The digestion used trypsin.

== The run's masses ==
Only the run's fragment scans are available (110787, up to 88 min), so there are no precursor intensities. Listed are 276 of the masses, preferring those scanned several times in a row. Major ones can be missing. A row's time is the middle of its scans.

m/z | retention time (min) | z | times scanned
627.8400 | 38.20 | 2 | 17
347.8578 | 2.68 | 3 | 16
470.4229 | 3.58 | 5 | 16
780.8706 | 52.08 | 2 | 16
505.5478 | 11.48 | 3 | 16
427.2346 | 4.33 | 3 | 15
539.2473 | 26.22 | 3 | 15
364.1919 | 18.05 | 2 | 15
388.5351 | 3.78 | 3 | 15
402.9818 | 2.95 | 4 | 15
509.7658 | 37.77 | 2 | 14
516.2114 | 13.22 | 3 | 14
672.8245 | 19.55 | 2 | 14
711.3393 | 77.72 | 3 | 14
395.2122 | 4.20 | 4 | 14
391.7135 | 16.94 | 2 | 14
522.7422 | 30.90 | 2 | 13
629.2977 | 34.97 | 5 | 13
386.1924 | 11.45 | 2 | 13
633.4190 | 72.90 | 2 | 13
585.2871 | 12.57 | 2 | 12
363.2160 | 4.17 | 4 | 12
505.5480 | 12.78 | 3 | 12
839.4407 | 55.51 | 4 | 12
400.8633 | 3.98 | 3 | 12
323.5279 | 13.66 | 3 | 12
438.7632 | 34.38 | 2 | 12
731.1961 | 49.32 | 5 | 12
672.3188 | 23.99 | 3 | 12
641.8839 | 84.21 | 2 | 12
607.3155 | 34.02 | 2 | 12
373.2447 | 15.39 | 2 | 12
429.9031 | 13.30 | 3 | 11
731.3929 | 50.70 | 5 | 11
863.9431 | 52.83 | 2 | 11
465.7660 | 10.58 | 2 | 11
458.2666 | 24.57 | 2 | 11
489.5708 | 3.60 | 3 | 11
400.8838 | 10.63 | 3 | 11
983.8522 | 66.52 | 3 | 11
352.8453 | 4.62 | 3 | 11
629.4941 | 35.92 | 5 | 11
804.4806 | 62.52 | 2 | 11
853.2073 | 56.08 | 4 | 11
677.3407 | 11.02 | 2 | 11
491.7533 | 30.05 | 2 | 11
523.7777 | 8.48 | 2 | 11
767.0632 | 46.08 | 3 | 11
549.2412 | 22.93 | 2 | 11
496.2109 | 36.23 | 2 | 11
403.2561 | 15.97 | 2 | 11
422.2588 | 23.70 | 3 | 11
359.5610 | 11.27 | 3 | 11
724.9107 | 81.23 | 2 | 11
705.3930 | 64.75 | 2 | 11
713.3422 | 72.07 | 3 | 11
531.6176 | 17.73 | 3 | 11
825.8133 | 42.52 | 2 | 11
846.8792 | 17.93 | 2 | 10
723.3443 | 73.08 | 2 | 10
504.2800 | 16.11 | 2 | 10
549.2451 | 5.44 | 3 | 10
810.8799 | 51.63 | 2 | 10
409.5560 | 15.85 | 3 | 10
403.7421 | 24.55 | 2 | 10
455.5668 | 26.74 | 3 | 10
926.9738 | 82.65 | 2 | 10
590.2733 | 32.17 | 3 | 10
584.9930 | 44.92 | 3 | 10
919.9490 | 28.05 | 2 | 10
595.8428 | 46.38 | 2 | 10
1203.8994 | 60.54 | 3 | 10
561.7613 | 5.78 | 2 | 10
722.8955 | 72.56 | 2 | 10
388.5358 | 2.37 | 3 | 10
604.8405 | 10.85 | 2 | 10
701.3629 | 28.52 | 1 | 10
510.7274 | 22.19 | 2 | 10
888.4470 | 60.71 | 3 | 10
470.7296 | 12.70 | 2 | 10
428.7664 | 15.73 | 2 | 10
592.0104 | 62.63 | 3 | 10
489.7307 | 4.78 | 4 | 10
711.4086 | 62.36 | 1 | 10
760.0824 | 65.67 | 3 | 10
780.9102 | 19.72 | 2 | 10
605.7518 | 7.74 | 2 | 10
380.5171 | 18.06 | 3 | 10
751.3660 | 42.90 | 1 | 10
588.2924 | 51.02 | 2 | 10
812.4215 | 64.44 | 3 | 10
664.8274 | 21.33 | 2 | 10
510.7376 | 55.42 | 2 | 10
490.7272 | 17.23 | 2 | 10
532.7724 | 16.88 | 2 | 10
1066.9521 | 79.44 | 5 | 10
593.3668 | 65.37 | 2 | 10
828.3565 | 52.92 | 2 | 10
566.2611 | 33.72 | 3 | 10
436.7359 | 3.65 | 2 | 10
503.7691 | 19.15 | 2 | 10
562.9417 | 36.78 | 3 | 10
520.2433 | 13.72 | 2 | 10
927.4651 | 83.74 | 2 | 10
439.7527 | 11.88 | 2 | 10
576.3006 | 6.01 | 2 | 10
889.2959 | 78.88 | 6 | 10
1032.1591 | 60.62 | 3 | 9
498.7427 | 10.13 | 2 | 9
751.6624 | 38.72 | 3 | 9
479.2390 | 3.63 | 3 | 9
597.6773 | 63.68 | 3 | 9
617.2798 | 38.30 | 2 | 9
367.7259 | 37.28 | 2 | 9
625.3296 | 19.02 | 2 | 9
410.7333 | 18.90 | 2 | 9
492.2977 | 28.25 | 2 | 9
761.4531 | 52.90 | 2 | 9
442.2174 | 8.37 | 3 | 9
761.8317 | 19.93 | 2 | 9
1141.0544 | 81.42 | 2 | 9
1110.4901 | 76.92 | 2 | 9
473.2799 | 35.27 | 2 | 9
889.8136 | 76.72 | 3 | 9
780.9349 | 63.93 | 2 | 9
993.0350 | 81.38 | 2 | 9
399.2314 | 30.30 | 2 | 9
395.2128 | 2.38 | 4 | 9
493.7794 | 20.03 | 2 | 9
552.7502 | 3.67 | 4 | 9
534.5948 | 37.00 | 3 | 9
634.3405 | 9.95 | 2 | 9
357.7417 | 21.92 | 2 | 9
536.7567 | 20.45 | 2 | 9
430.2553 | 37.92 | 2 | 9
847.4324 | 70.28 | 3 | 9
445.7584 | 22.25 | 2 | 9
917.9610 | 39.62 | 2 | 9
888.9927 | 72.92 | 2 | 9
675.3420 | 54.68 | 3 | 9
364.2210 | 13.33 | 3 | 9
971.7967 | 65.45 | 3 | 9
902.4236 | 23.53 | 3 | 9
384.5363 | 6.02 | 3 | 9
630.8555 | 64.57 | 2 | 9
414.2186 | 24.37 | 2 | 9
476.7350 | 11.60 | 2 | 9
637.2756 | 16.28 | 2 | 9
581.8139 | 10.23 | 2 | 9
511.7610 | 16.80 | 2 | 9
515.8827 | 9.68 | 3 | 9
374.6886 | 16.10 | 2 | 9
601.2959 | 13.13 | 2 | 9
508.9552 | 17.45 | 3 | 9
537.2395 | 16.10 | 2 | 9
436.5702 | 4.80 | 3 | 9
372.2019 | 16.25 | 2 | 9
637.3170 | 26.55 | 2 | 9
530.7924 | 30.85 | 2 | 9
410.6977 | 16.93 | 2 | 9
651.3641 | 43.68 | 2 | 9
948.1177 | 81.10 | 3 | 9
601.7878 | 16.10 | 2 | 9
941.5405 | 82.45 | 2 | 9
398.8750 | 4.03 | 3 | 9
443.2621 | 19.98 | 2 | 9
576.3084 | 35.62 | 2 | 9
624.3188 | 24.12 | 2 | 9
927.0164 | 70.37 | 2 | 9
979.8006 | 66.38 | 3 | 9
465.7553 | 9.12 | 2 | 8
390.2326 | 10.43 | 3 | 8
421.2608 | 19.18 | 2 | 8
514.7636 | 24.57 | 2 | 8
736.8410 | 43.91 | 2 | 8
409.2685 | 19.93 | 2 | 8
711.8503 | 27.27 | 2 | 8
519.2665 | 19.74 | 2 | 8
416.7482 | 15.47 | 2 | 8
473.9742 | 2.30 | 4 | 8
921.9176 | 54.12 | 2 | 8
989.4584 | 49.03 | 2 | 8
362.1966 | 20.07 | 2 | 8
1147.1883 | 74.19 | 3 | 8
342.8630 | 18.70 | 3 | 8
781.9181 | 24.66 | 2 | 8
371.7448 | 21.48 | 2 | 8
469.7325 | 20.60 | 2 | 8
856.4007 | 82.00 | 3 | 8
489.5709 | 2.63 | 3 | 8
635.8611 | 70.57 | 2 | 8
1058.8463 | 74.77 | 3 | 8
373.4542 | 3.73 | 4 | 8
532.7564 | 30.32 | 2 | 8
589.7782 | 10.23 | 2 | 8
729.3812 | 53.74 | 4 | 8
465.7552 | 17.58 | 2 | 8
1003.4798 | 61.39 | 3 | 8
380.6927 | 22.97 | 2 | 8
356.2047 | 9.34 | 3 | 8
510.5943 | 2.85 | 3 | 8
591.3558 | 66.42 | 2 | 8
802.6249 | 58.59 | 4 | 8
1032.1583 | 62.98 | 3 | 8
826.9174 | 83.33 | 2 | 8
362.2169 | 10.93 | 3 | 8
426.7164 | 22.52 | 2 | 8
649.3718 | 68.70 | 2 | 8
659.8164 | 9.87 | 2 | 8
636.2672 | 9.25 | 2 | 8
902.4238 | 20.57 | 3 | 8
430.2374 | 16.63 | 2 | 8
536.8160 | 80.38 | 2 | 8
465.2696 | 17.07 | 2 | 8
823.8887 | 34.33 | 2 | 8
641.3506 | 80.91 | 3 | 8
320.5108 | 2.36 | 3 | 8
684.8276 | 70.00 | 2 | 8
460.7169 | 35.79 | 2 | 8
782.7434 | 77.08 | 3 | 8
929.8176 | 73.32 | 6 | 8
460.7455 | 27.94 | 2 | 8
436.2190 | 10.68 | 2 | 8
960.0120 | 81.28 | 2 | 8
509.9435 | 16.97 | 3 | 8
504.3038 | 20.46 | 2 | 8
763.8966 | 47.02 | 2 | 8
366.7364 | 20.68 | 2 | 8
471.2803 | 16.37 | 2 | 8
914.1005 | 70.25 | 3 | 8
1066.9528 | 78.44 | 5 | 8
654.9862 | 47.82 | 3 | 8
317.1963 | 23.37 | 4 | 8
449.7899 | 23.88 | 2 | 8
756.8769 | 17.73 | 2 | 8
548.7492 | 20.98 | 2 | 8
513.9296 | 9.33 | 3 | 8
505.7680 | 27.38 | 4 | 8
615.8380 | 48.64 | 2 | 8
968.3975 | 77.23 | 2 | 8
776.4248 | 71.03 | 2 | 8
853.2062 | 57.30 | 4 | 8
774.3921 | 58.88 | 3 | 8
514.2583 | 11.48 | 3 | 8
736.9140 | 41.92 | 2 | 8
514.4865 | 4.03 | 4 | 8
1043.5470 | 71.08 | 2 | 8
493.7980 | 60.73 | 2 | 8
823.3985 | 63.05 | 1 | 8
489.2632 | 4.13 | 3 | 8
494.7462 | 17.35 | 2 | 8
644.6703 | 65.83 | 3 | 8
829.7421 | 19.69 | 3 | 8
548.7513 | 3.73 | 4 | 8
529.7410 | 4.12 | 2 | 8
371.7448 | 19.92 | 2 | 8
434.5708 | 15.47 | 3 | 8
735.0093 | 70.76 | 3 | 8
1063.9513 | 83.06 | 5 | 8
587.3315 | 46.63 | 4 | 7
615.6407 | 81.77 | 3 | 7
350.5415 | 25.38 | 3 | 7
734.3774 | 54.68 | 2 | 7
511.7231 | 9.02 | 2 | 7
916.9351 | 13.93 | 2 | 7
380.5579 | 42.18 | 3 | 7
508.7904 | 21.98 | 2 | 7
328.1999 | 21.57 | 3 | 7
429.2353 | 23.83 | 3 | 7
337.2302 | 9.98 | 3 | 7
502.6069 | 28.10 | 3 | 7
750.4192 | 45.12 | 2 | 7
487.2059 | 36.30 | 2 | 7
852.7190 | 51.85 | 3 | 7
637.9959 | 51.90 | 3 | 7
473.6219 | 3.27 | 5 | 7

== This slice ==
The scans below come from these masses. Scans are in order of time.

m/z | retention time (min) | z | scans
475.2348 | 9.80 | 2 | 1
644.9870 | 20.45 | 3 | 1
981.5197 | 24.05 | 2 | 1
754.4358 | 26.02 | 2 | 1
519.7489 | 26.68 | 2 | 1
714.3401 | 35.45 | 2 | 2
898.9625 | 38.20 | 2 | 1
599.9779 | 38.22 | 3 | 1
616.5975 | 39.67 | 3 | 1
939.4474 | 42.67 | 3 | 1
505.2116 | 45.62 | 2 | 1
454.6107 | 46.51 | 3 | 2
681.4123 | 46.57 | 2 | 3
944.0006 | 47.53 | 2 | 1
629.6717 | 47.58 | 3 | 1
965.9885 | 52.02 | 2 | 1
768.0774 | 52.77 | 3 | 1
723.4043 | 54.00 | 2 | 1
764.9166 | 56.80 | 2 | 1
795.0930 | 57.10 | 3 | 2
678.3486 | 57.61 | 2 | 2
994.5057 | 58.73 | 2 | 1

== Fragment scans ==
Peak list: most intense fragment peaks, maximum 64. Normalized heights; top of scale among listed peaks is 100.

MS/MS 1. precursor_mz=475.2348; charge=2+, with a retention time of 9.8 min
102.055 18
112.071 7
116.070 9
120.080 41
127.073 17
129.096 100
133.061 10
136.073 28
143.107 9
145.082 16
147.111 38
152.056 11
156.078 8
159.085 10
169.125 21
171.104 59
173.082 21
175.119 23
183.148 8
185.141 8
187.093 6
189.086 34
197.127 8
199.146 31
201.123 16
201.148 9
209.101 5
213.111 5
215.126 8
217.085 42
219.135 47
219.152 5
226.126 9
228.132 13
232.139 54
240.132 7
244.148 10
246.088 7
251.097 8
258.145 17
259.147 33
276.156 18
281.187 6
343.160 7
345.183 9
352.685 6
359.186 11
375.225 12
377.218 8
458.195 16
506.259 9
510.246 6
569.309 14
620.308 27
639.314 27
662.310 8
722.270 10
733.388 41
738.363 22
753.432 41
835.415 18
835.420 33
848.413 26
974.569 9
ID: TDLNMVEK (99%)
Labelled peaks: 102.055 imm. E, 147.111 y1, 189.086 a2, 217.085 b2, 258.145 y2-H2O, 276.156 y2, 343.160 internal-DLN, 375.225 y3, 506.259 y4, 620.308 y5, 733.388 y6, 848.413 y7

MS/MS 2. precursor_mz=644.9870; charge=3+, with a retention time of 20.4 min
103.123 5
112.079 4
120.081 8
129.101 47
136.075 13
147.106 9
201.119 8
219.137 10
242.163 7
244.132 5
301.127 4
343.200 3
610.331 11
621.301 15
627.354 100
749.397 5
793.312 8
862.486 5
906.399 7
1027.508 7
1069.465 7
ID: YRDDENIYIKPSFDR via the M+2 peak (90%)
Labelled peaks: 120.081 imm. F, 136.075 imm. Y, 621.301 y5, 749.397 y6, 793.312 b6, 862.486 y7, 906.399 b7, 1069.465 b8

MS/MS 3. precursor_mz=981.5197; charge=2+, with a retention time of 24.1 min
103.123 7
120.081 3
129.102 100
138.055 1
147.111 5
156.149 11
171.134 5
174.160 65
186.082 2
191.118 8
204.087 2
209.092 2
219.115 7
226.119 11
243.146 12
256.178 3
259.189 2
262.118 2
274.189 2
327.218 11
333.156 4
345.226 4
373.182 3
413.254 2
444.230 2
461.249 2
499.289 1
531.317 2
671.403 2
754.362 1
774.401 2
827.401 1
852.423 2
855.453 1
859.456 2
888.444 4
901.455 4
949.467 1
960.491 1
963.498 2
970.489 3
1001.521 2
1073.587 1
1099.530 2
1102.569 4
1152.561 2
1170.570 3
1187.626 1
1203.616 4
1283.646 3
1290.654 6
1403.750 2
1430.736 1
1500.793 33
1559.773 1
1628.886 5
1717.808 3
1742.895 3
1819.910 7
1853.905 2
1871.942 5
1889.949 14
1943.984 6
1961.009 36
ID: AFNKPLSTTLNQDEAIAK via the M+1 peak (99%)
Labelled peaks: 120.081 imm. F, 129.102 y1-H2O, 147.111 y1, 191.118 a2, 219.115 b2, 333.156 b3, 444.230 b4-NH3, 461.249 b4, 531.317 y5, 774.401 y7, 859.456 b8, 888.444 y8, 1001.521 y9, 1073.587 b10, 1102.569 y10, 1187.626 b11, 1203.616 y11, 1290.654 y12, 1403.750 y13, 1430.736 b13, 1500.793 y14, 1559.773 b14, 1628.886 y15, 1742.895 y16

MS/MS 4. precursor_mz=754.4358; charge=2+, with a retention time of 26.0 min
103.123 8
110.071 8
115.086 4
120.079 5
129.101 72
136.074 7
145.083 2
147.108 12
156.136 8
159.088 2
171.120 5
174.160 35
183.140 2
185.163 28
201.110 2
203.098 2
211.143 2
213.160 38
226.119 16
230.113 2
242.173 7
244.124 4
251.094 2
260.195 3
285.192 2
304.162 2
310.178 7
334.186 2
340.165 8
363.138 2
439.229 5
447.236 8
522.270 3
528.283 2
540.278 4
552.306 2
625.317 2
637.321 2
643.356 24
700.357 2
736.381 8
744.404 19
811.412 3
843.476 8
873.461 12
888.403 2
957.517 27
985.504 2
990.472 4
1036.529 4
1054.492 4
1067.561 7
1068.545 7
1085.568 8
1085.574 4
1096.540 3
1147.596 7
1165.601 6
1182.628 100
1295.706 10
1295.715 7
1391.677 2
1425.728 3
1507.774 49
ID: VILPQNVTPVHYK (99%)
Labelled peaks: 110.071 imm. H, 129.101 y1-H2O, 136.074 imm. Y, 185.163 a2, 211.143 internal-LP, 213.160 b2, 226.119 internal-PQ, 310.178 y2, 334.186 internal-PVH, 439.229 internal-PQNV, 447.236 y3, 540.278 internal-PQNVT, 643.356 y5, 744.404 y6, 843.476 y7, 957.517 y8, 1067.561 y9-H2O, 1068.545 y9-NH3, 1085.574 y9, 1165.601 y10-NH3, 1182.628 y10, 1295.706 y11

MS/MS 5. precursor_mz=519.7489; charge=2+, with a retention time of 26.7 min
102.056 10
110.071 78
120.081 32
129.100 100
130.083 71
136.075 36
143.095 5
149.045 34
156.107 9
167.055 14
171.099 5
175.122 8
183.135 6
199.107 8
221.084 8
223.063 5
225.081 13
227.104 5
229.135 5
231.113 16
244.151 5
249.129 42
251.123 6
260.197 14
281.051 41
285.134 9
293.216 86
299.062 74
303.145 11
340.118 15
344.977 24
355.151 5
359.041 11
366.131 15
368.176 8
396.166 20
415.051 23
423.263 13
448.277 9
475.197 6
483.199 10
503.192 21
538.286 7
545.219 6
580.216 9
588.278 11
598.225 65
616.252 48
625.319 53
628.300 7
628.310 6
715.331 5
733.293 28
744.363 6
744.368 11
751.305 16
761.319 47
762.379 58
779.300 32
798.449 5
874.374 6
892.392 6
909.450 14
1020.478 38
ID: EFHSDYIK (99%)
Labelled peaks: 102.056 a1, 110.071 imm. H, 120.081 imm. F, 136.075 imm. Y, 260.197 y2, 366.131 internal-SDY, 396.166 b3-H2O, 423.263 y3, 483.199 b4-H2O, 503.192 internal-HSDY, 538.286 y4, 598.225 b5-H2O, 625.319 y5, 744.368 y6-H2O, 751.305 a6, 762.379 y6, 779.300 b6, 874.374 b7-H2O, 892.392 b7, 909.450 y7

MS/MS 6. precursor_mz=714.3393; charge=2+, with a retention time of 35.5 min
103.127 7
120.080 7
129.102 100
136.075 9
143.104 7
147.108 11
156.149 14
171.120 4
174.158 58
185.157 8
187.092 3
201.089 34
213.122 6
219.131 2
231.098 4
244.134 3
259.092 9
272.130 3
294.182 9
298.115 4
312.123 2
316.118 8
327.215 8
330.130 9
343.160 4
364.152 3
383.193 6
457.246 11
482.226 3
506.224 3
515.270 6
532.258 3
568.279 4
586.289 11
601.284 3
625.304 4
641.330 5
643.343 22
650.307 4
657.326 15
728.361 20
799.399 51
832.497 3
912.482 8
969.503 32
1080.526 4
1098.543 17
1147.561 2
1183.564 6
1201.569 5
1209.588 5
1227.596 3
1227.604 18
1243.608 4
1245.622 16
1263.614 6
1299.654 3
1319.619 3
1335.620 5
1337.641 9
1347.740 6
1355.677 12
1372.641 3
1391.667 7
ID: AEEEGIAAAEYFK (99%)
Labelled peaks: 120.080 imm. F, 129.102 y1-H2O, 136.075 imm. Y, 201.089 b2, 294.182 y2, 312.123 b3-H2O, 330.130 b3, 343.160 internal-AAAE, 364.152 internal-AEY, 457.246 y3, 568.279 y4-H2O, 586.289 y4, 657.326 y5, 728.361 y6, 799.399 y7, 912.482 y8, 969.503 y9, 1098.543 y10, 1209.588 y11-H2O, 1227.596 y11

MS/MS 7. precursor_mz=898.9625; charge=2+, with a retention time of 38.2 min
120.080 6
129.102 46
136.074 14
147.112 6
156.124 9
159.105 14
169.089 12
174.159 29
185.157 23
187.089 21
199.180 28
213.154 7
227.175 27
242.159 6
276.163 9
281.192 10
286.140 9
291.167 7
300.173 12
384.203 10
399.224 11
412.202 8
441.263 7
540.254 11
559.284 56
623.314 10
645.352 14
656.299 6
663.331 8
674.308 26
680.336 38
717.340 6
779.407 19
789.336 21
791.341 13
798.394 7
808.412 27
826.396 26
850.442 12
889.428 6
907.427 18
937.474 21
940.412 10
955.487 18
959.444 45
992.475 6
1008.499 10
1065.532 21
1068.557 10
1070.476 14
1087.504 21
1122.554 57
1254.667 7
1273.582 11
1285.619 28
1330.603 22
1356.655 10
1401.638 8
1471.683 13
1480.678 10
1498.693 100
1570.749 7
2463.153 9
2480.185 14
ID: IIVDAYGGASAVGGGAFSGK (99%)
Labelled peaks: 120.080 imm. F, 129.102 y1-H2O, 136.074 imm. Y, 147.112 y1, 199.180 a2, 227.175 b2, 286.140 internal-VDA, 291.167 y3, 399.224 internal-IVDA, 623.314 y7, 680.336 y8, 779.407 y9, 850.442 y10, 937.474 y11, 1065.532 y13, 1122.554 y14, 1285.619 y15, 1356.655 y16, 1471.683 y17, 1570.749 y18

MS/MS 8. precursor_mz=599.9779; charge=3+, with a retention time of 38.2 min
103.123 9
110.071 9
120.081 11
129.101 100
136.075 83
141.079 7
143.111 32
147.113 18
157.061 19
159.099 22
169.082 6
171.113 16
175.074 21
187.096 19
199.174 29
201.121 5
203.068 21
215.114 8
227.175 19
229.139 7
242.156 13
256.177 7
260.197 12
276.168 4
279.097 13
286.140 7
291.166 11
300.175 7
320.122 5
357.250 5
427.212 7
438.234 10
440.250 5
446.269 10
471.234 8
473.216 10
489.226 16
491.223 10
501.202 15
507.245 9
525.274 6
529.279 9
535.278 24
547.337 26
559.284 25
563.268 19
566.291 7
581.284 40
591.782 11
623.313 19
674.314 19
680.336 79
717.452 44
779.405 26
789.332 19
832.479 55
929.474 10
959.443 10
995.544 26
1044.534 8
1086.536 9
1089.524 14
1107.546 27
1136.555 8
ID: IIVDAYGGASAVGGGAFSGK via the M+1 peak (90%)
Labelled peaks: 120.081 imm. F, 129.101 y1-H2O, 136.075 imm. Y, 147.113 y1, 227.175 b2, 286.140 internal-VDA, 291.166 y3, 438.234 y4, 566.291 y6, 623.313 y7, 680.336 y8, 779.405 y9, 929.474 b10-H2O

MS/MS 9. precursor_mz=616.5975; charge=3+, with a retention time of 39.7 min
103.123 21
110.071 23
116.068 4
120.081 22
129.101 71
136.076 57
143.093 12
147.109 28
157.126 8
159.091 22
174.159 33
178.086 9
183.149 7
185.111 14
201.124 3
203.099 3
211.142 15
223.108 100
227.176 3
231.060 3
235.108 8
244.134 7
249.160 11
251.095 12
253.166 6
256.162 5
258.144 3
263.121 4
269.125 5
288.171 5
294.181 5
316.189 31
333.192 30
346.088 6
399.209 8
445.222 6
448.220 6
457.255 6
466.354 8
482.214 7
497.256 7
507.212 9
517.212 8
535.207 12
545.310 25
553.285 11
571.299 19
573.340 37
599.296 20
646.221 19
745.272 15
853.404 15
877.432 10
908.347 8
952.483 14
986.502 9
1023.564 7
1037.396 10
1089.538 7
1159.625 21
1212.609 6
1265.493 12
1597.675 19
ID: SYDDDYHVYEIDWK (90%)
Labelled peaks: 110.071 imm. H, 129.101 y1-H2O, 136.076 imm. Y, 159.091 imm. W, 223.108 a2, 333.192 y2, 346.088 internal-DDD, 448.220 y3, 853.404 y6, 952.483 y7, 1089.538 y8, 1597.675 y12

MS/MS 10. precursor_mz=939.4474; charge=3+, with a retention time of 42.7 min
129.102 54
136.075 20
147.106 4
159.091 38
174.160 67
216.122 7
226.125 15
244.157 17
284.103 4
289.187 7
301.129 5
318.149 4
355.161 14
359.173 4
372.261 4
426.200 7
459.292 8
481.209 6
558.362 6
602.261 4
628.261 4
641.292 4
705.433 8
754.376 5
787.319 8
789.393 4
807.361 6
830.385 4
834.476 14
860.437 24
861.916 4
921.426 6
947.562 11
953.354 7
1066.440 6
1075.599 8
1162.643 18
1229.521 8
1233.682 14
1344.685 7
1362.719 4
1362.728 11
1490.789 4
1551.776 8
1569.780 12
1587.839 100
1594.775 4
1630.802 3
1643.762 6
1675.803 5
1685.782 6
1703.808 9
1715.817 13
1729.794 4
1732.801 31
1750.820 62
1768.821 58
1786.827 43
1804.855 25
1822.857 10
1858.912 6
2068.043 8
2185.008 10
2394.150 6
ID: TAWNEM(ox)GM(ox)LYPQEASQLEFVSKPK (99%)
Labelled peaks: 129.102 y1-H2O, 136.075 imm. Y, 159.091 imm. W, 318.149 internal-GM(ox)L, 355.161 internal-PQE, 359.173 b3, 372.261 y3, 426.200 internal-PQEA, 459.292 y4, 558.362 y5, 602.261 b5, 641.292 internal-PQEASQ, 705.433 y6, 834.476 y7, 947.562 y8, 953.354 b8, 1066.440 b9, 1162.643 y10, 1233.682 y11, 1362.728 y12, 1490.789 y13, 1587.839 y14, 2068.043 y18

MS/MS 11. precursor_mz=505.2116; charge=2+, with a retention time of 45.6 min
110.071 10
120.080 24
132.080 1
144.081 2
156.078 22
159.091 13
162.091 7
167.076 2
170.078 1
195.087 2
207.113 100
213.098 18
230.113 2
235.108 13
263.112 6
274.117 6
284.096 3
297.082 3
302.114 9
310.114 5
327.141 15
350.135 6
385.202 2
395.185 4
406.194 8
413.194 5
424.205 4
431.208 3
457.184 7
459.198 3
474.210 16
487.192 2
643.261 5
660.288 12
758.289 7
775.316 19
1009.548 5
ID: SFDWFNGH (99%)
Labelled peaks: 110.071 imm. H, 120.080 imm. F, 156.078 y1, 159.091 imm. W, 195.087 y2-H2O, 207.113 a2, 213.098 y2, 235.108 b2, 274.117 internal-DW-CO, 302.114 internal-DW, 310.114 y3-NH3, 327.141 y3, 350.135 b3, 457.184 y4-NH3, 474.210 y4, 643.261 y5-NH3, 660.288 y5, 758.289 y6-NH3, 775.316 y6

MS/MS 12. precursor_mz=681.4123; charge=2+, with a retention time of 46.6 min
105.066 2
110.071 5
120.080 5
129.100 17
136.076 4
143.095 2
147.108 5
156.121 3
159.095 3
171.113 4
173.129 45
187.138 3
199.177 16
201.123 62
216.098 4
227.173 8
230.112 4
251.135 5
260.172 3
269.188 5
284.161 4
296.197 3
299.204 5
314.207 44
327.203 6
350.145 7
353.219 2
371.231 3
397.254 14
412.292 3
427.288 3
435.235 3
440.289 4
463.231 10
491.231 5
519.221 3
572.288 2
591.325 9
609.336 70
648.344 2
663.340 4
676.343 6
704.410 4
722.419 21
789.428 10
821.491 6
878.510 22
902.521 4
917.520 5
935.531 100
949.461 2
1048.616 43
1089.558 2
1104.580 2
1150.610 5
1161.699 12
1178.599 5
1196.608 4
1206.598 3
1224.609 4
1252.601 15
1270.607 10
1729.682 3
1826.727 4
ID: SILLGGVIPDHLK (99%)
Labelled peaks: 110.071 imm. H, 171.113 internal-LG, 173.129 a2, 201.123 b2, 227.173 internal-IL, 296.197 b3-H2O, 314.207 b3, 327.203 internal-LGGV, 350.145 internal-PDH, 397.254 y3, 427.288 b4, 463.231 internal-IPDH, 591.325 y5-H2O, 609.336 y5, 704.410 y6-H2O, 722.419 y6, 821.491 y7, 878.510 y8, 917.520 y9-H2O, 935.531 y9, 1048.616 y10, 1161.699 y11

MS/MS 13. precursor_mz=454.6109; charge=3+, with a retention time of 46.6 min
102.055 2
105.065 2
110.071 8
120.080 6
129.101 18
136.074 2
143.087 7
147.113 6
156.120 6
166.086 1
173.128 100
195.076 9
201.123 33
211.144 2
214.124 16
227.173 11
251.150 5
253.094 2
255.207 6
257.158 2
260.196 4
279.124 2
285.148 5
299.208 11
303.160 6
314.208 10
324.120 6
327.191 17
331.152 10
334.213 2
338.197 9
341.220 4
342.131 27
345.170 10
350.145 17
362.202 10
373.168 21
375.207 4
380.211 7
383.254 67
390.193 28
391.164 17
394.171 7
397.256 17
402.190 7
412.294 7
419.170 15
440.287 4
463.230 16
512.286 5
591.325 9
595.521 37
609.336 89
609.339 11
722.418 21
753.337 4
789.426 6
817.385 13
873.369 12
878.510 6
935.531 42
Same neutral mass as scan 12, in a different charge state and at about the same time. Recurring here: that scan's b2, b3, y3, y5, y6, y8 and y9.
ID: SILLGGVIPDHLK (99%)
Labelled peaks: 110.071 imm. H, 129.101 y1-H2O, 147.113 y1, 173.128 a2, 201.123 b2, 211.144 internal-IP, 251.150 internal-HL, 253.094 internal-DH, 260.196 y2, 314.208 b3, 341.220 internal-LLGG, 350.145 internal-PDH, 397.256 y3, 463.230 internal-IPDH, 512.286 y4, 591.325 y5-H2O, 609.336 y5, 722.418 y6, 878.510 y8, 935.531 y9

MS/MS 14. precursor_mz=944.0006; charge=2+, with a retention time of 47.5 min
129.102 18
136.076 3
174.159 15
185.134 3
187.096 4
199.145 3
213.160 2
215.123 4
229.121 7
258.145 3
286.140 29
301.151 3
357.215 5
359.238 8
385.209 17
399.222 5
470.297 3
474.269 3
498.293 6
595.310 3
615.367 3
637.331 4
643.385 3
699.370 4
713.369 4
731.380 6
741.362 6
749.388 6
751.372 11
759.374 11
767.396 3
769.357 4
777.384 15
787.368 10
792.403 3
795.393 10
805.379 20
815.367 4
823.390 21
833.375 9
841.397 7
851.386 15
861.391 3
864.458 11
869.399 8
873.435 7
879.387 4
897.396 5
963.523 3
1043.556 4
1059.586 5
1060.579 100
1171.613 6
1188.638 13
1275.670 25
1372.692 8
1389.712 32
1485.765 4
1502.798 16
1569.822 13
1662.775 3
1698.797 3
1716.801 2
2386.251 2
ID: ADVVLNSQPVLNYDALR (99%)
Labelled peaks: 136.076 imm. Y, 199.145 internal-VV, 213.160 internal-VL, 258.145 a3, 286.140 b3, 357.215 a4, 359.238 y3, 385.209 b4, 470.297 a5, 474.269 y4, 498.293 b5, 595.310 b6-NH3, 637.331 y5, 699.370 b7, 751.372 y6, 864.458 y7, 963.523 y8, 1043.556 y9-NH3, 1060.579 y9, 1171.613 y10-NH3, 1188.638 y10, 1275.670 y11, 1372.692 y12-NH3, 1389.712 y12, 1485.765 y13-NH3, 1502.798 y13

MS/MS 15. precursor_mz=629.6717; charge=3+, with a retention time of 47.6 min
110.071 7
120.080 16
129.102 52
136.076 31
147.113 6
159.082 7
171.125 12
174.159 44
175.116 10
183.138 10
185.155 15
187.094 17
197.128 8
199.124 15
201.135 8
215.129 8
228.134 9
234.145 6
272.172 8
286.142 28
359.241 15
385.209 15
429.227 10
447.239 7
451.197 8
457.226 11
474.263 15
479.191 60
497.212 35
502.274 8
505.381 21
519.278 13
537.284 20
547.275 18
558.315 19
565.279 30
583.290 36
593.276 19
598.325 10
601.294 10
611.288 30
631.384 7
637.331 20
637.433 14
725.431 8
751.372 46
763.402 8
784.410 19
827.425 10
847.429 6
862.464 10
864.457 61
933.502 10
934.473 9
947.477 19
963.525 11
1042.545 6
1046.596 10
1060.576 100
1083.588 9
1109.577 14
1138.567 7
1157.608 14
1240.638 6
Same neutral mass as scan 14, in a different charge state and at about the same time. Recurring here: that scan's b4, y3, y4, y5, y6, y7, y8 and y9.
ID: ADVVLNSQPVLNYDALR (99%)
Labelled peaks: 136.076 imm. Y, 175.116 y1, 286.142 b3, 359.241 y3, 385.209 b4, 474.263 y4, 637.331 y5, 751.372 y6, 827.425 b8, 847.429 y7-NH3, 864.457 y7, 963.525 y8, 1060.576 y9

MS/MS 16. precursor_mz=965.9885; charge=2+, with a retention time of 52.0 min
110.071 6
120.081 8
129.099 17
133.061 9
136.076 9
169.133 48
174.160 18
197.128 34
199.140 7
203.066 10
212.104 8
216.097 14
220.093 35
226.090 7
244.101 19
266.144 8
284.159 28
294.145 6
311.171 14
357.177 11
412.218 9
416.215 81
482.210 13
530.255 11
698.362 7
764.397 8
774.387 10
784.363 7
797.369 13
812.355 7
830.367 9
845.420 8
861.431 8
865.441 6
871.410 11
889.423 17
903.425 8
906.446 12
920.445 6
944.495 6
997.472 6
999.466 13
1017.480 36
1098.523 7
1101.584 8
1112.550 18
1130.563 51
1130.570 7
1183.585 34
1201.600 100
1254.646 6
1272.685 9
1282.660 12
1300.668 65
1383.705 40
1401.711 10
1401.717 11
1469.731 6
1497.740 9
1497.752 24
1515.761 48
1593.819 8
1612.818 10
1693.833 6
ID: ENLFFTHQLAVTNPVSN (99%)
Labelled peaks: 110.071 imm. H, 120.081 imm. F, 133.061 y1, 169.133 internal-PV-CO, 197.128 internal-PV, 203.066 y2-NH3, 212.104 internal-NP, 216.097 a2, 220.093 y2, 284.159 internal-PVS, 311.171 internal-NPV, 357.177 b3, 412.218 internal-VTNP, 416.215 y4, 530.255 y5, 861.431 a7, 871.410 b7-H2O, 889.423 b7, 999.466 b8-H2O, 1017.480 b8, 1112.550 b9-H2O, 1130.563 b9, 1183.585 b10-H2O, 1201.600 b10, 1282.660 b11-H2O, 1300.668 b11, 1383.705 b12-H2O, 1401.717 b12, 1497.752 b13-H2O, 1515.761 b13, 1612.818 b14

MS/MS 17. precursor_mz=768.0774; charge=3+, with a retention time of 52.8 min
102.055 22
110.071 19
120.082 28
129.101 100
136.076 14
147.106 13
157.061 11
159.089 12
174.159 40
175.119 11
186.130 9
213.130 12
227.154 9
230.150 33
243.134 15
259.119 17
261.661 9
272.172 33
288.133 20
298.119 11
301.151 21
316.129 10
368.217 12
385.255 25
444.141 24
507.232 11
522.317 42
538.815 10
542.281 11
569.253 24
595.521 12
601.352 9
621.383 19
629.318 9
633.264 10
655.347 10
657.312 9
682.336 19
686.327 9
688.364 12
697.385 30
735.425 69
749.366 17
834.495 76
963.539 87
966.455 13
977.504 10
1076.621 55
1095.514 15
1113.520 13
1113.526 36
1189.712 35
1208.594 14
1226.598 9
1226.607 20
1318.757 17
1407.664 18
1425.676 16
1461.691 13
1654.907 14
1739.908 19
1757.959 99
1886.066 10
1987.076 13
ID: EWTKPDNLELLEVNVHLPR (99%)
Labelled peaks: 102.055 a1, 110.071 imm. H, 175.119 y1, 230.150 internal-TK, 243.134 internal-LE, 261.661 y4++, 272.172 y2, 288.133 a2, 298.119 b2-H2O, 316.129 b2, 368.217 y6++, 385.255 y3, 522.317 y4, 538.815 y9++, 621.383 y5, 682.336 internal-PDNLEL, 735.425 y6, 834.495 y7, 963.539 y8, 1076.621 y9, 1095.514 b9-H2O, 1113.520 b9, 1189.712 y10, 1208.594 b10-H2O, 1226.607 b10, 1318.757 y11, 1757.959 y15, 1886.066 y16

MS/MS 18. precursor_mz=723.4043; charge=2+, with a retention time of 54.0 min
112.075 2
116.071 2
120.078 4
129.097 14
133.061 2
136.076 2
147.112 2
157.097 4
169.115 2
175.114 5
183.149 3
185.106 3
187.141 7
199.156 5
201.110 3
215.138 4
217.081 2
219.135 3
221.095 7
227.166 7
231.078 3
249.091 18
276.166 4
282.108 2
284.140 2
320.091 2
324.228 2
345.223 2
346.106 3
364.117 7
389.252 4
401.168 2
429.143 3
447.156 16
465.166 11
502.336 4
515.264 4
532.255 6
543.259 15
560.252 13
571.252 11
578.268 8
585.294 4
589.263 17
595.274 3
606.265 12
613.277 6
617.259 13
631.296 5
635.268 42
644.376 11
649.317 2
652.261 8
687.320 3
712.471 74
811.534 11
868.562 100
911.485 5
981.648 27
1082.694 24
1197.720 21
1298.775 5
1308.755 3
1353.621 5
ID: M(ox)TDTIGVPILLTR (99%)
Labelled peaks: 157.097 internal-GV, 215.138 internal-TI, 217.081 internal-TD, 221.095 a2, 231.078 b2-H2O, 249.091 b2, 276.166 y2, 324.228 internal-PIL, 346.106 b3-H2O, 364.117 b3, 389.252 y3, 401.168 b4-CH4SO, 447.156 b4-H2O, 465.166 b4, 502.336 y4, 617.259 b6-H2O, 635.268 b6, 712.471 y6, 811.534 y7, 868.562 y8, 981.648 y9, 1082.694 y10, 1197.720 y11, 1298.775 y12

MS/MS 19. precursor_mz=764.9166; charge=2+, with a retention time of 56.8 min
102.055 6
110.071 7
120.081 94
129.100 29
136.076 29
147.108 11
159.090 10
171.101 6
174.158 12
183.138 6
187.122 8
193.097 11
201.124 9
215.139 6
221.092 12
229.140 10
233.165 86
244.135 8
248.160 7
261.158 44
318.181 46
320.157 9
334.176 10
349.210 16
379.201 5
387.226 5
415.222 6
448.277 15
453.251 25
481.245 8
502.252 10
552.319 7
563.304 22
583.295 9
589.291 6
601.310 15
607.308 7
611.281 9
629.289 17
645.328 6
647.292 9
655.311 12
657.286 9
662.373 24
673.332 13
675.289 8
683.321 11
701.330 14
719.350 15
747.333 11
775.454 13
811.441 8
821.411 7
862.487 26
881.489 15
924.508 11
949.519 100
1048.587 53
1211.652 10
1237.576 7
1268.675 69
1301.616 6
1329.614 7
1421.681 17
ID: FLGYVSSLVDVTTK (99%)
Labelled peaks: 120.081 imm. F, 136.076 imm. Y, 193.097 internal-GY-CO, 201.124 internal-SL, 221.092 internal-GY, 233.165 a2, 248.160 y2, 261.158 b2, 318.181 b3, 334.176 internal-LGY, 349.210 y3, 387.226 internal-VSSL, 415.222 internal-SLVD, 448.277 y4, 453.251 a4, 481.245 b4, 563.304 y5, 662.373 y6, 775.454 y7, 862.487 y8, 949.519 y9, 1048.587 y10, 1211.652 y11, 1268.675 y12

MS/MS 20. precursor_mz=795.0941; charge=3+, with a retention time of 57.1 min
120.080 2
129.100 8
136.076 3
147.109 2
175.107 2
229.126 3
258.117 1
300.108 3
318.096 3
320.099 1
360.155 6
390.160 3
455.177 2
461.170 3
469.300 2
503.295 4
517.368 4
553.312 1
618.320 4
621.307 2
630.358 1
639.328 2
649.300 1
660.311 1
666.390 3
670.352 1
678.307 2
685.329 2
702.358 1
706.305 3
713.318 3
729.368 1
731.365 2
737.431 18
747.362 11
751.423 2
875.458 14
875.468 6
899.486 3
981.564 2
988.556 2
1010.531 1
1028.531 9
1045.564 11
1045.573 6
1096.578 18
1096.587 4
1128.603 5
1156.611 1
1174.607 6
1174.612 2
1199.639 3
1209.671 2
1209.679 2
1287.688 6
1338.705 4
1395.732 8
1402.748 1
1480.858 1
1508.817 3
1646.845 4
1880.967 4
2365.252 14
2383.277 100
ID: RPGLELAPFDLEGIKEDLTNR (99%)
Labelled peaks: 120.080 imm. F, 360.155 internal-PFD, 503.295 y4, 553.312 b5, 618.320 y5, 666.390 b6, 737.431 b7, 747.362 y6, 875.458 y7, 981.564 b9, 988.556 y8, 1028.531 y9-NH3, 1045.564 y9, 1096.578 b10, 1156.611 y10-H2O, 1174.607 y10, 1209.671 b11, 1287.688 y11, 1338.705 b12, 1395.732 b13, 1508.817 b14, 1646.845 y14, 1880.967 b17, 2383.277 parent

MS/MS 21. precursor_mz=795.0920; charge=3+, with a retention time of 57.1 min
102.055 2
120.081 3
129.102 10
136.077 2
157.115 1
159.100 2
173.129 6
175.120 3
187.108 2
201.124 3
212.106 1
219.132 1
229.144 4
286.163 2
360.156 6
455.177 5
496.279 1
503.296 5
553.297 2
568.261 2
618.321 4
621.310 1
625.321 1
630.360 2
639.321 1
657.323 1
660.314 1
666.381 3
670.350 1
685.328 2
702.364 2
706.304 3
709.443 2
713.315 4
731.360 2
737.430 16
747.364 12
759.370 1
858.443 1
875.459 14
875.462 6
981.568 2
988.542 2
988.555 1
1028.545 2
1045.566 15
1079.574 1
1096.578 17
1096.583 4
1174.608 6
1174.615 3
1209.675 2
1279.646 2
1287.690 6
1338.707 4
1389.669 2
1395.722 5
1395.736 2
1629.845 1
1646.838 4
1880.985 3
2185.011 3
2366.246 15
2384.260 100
Same precursor as scan 20 and at about the same time. The peaks in common include that scan's y5, y6, y7, y8, y9, y10, y11 and y14.
ID: RPGLELAPFDLEGIKEDLTNR (99%)
Labelled peaks: 102.055 imm. E, 120.081 imm. F, 175.120 y1, 360.156 internal-PFD, 503.296 y4, 618.321 y5, 737.430 b7, 747.364 y6, 858.443 y7-NH3, 875.459 y7, 988.542 y8, 1028.545 y9-NH3, 1045.566 y9, 1096.578 b10, 1174.608 y10, 1209.675 b11, 1287.690 y11, 1338.707 b12, 1395.722 b13, 1646.838 y14, 1880.985 b17

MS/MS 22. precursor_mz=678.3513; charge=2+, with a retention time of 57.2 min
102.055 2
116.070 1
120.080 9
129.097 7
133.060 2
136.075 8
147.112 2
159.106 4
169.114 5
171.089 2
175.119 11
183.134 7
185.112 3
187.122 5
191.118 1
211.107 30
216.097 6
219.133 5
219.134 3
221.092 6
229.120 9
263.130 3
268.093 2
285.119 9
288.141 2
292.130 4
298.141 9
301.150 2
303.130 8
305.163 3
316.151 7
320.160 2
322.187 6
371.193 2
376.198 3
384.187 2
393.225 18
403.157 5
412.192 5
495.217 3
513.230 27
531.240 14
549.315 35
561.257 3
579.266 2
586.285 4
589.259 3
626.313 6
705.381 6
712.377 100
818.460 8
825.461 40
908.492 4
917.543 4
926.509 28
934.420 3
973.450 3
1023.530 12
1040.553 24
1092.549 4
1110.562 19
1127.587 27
ID: (ac)-SVSNTIYGVAFR (99%)
Labelled peaks: 102.055 a1, 120.080 imm. F, 136.075 imm. Y, 175.119 y1, 211.107 b2-H2O, 216.097 internal-NT, 221.092 internal-YG, 229.120 b2, 285.119 internal-SNT-H2O, 298.141 b3-H2O, 301.150 internal-VSN, 303.130 internal-SNT, 305.163 y2-NH3, 316.151 b3, 320.160 internal-YGV, 322.187 y2, 376.198 y3-NH3, 393.225 y3, 513.230 b5-H2O, 531.240 b5, 549.315 y5, 626.313 b6-H2O, 712.377 y6, 825.461 y7, 908.492 y8-H2O, 926.509 y8, 1023.530 y9-NH3, 1040.553 y9, 1110.562 y10-NH3, 1127.587 y10

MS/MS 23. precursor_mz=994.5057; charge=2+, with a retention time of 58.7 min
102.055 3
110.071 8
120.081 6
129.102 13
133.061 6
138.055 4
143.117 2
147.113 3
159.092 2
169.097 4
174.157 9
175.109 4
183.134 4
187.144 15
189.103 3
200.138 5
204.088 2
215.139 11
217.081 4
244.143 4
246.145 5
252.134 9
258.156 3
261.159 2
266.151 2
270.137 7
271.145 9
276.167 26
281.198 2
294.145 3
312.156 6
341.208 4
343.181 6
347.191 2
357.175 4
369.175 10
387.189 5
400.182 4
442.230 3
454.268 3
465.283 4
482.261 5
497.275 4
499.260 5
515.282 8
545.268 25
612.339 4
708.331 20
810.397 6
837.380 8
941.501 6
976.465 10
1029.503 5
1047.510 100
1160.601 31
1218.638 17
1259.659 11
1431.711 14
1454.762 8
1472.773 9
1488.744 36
ID: ESLGLGGDVLPLEYPGDTR (99%)
Labelled peaks: 102.055 a1, 217.081 b2, 258.156 y2-H2O, 276.167 y2, 312.156 b3-H2O, 369.175 b4-H2O, 387.189 b4, 482.261 b5-H2O, 545.268 y5, 708.331 y6, 810.397 b9-H2O, 837.380 y7, 941.501 b10, 1029.503 y9-H2O, 1047.510 y9, 1160.601 y10, 1259.659 y11, 1431.711 y13, 1488.744 y14

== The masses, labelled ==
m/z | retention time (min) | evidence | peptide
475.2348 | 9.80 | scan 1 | TDLNMVEK
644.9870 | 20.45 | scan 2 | YRDDENIYIKPSFDR via the M+2 peak
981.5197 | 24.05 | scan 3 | AFNKPLSTTLNQDEAIAK via the M+1 peak
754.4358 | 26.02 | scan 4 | VILPQNVTPVHYK
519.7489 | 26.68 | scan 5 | EFHSDYIK
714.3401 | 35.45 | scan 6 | AEEEGIAAAEYFK
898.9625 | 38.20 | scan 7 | IIVDAYGGASAVGGGAFSGK
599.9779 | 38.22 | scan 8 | IIVDAYGGASAVGGGAFSGK via the M+1 peak
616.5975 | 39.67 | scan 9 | SYDDDYHVYEIDWK
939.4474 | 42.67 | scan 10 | TAWNEM(ox)GM(ox)LYPQEASQLEFVSKPK
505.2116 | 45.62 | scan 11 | SFDWFNGH
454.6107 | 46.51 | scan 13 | SILLGGVIPDHLK
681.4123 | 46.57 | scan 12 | SILLGGVIPDHLK
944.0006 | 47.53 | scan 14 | ADVVLNSQPVLNYDALR
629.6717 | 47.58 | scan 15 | ADVVLNSQPVLNYDALR
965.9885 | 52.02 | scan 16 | ENLFFTHQLAVTNPVSN
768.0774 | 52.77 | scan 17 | EWTKPDNLELLEVNVHLPR
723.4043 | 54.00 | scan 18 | M(ox)TDTIGVPILLTR
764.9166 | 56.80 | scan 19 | FLGYVSSLVDVTTK
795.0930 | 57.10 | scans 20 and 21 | RPGLELAPFDLEGIKEDLTNR
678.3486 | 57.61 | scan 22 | (ac)-SVSNTIYGVAFR
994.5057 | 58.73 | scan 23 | ESLGLGGDVLPLEYPGDTR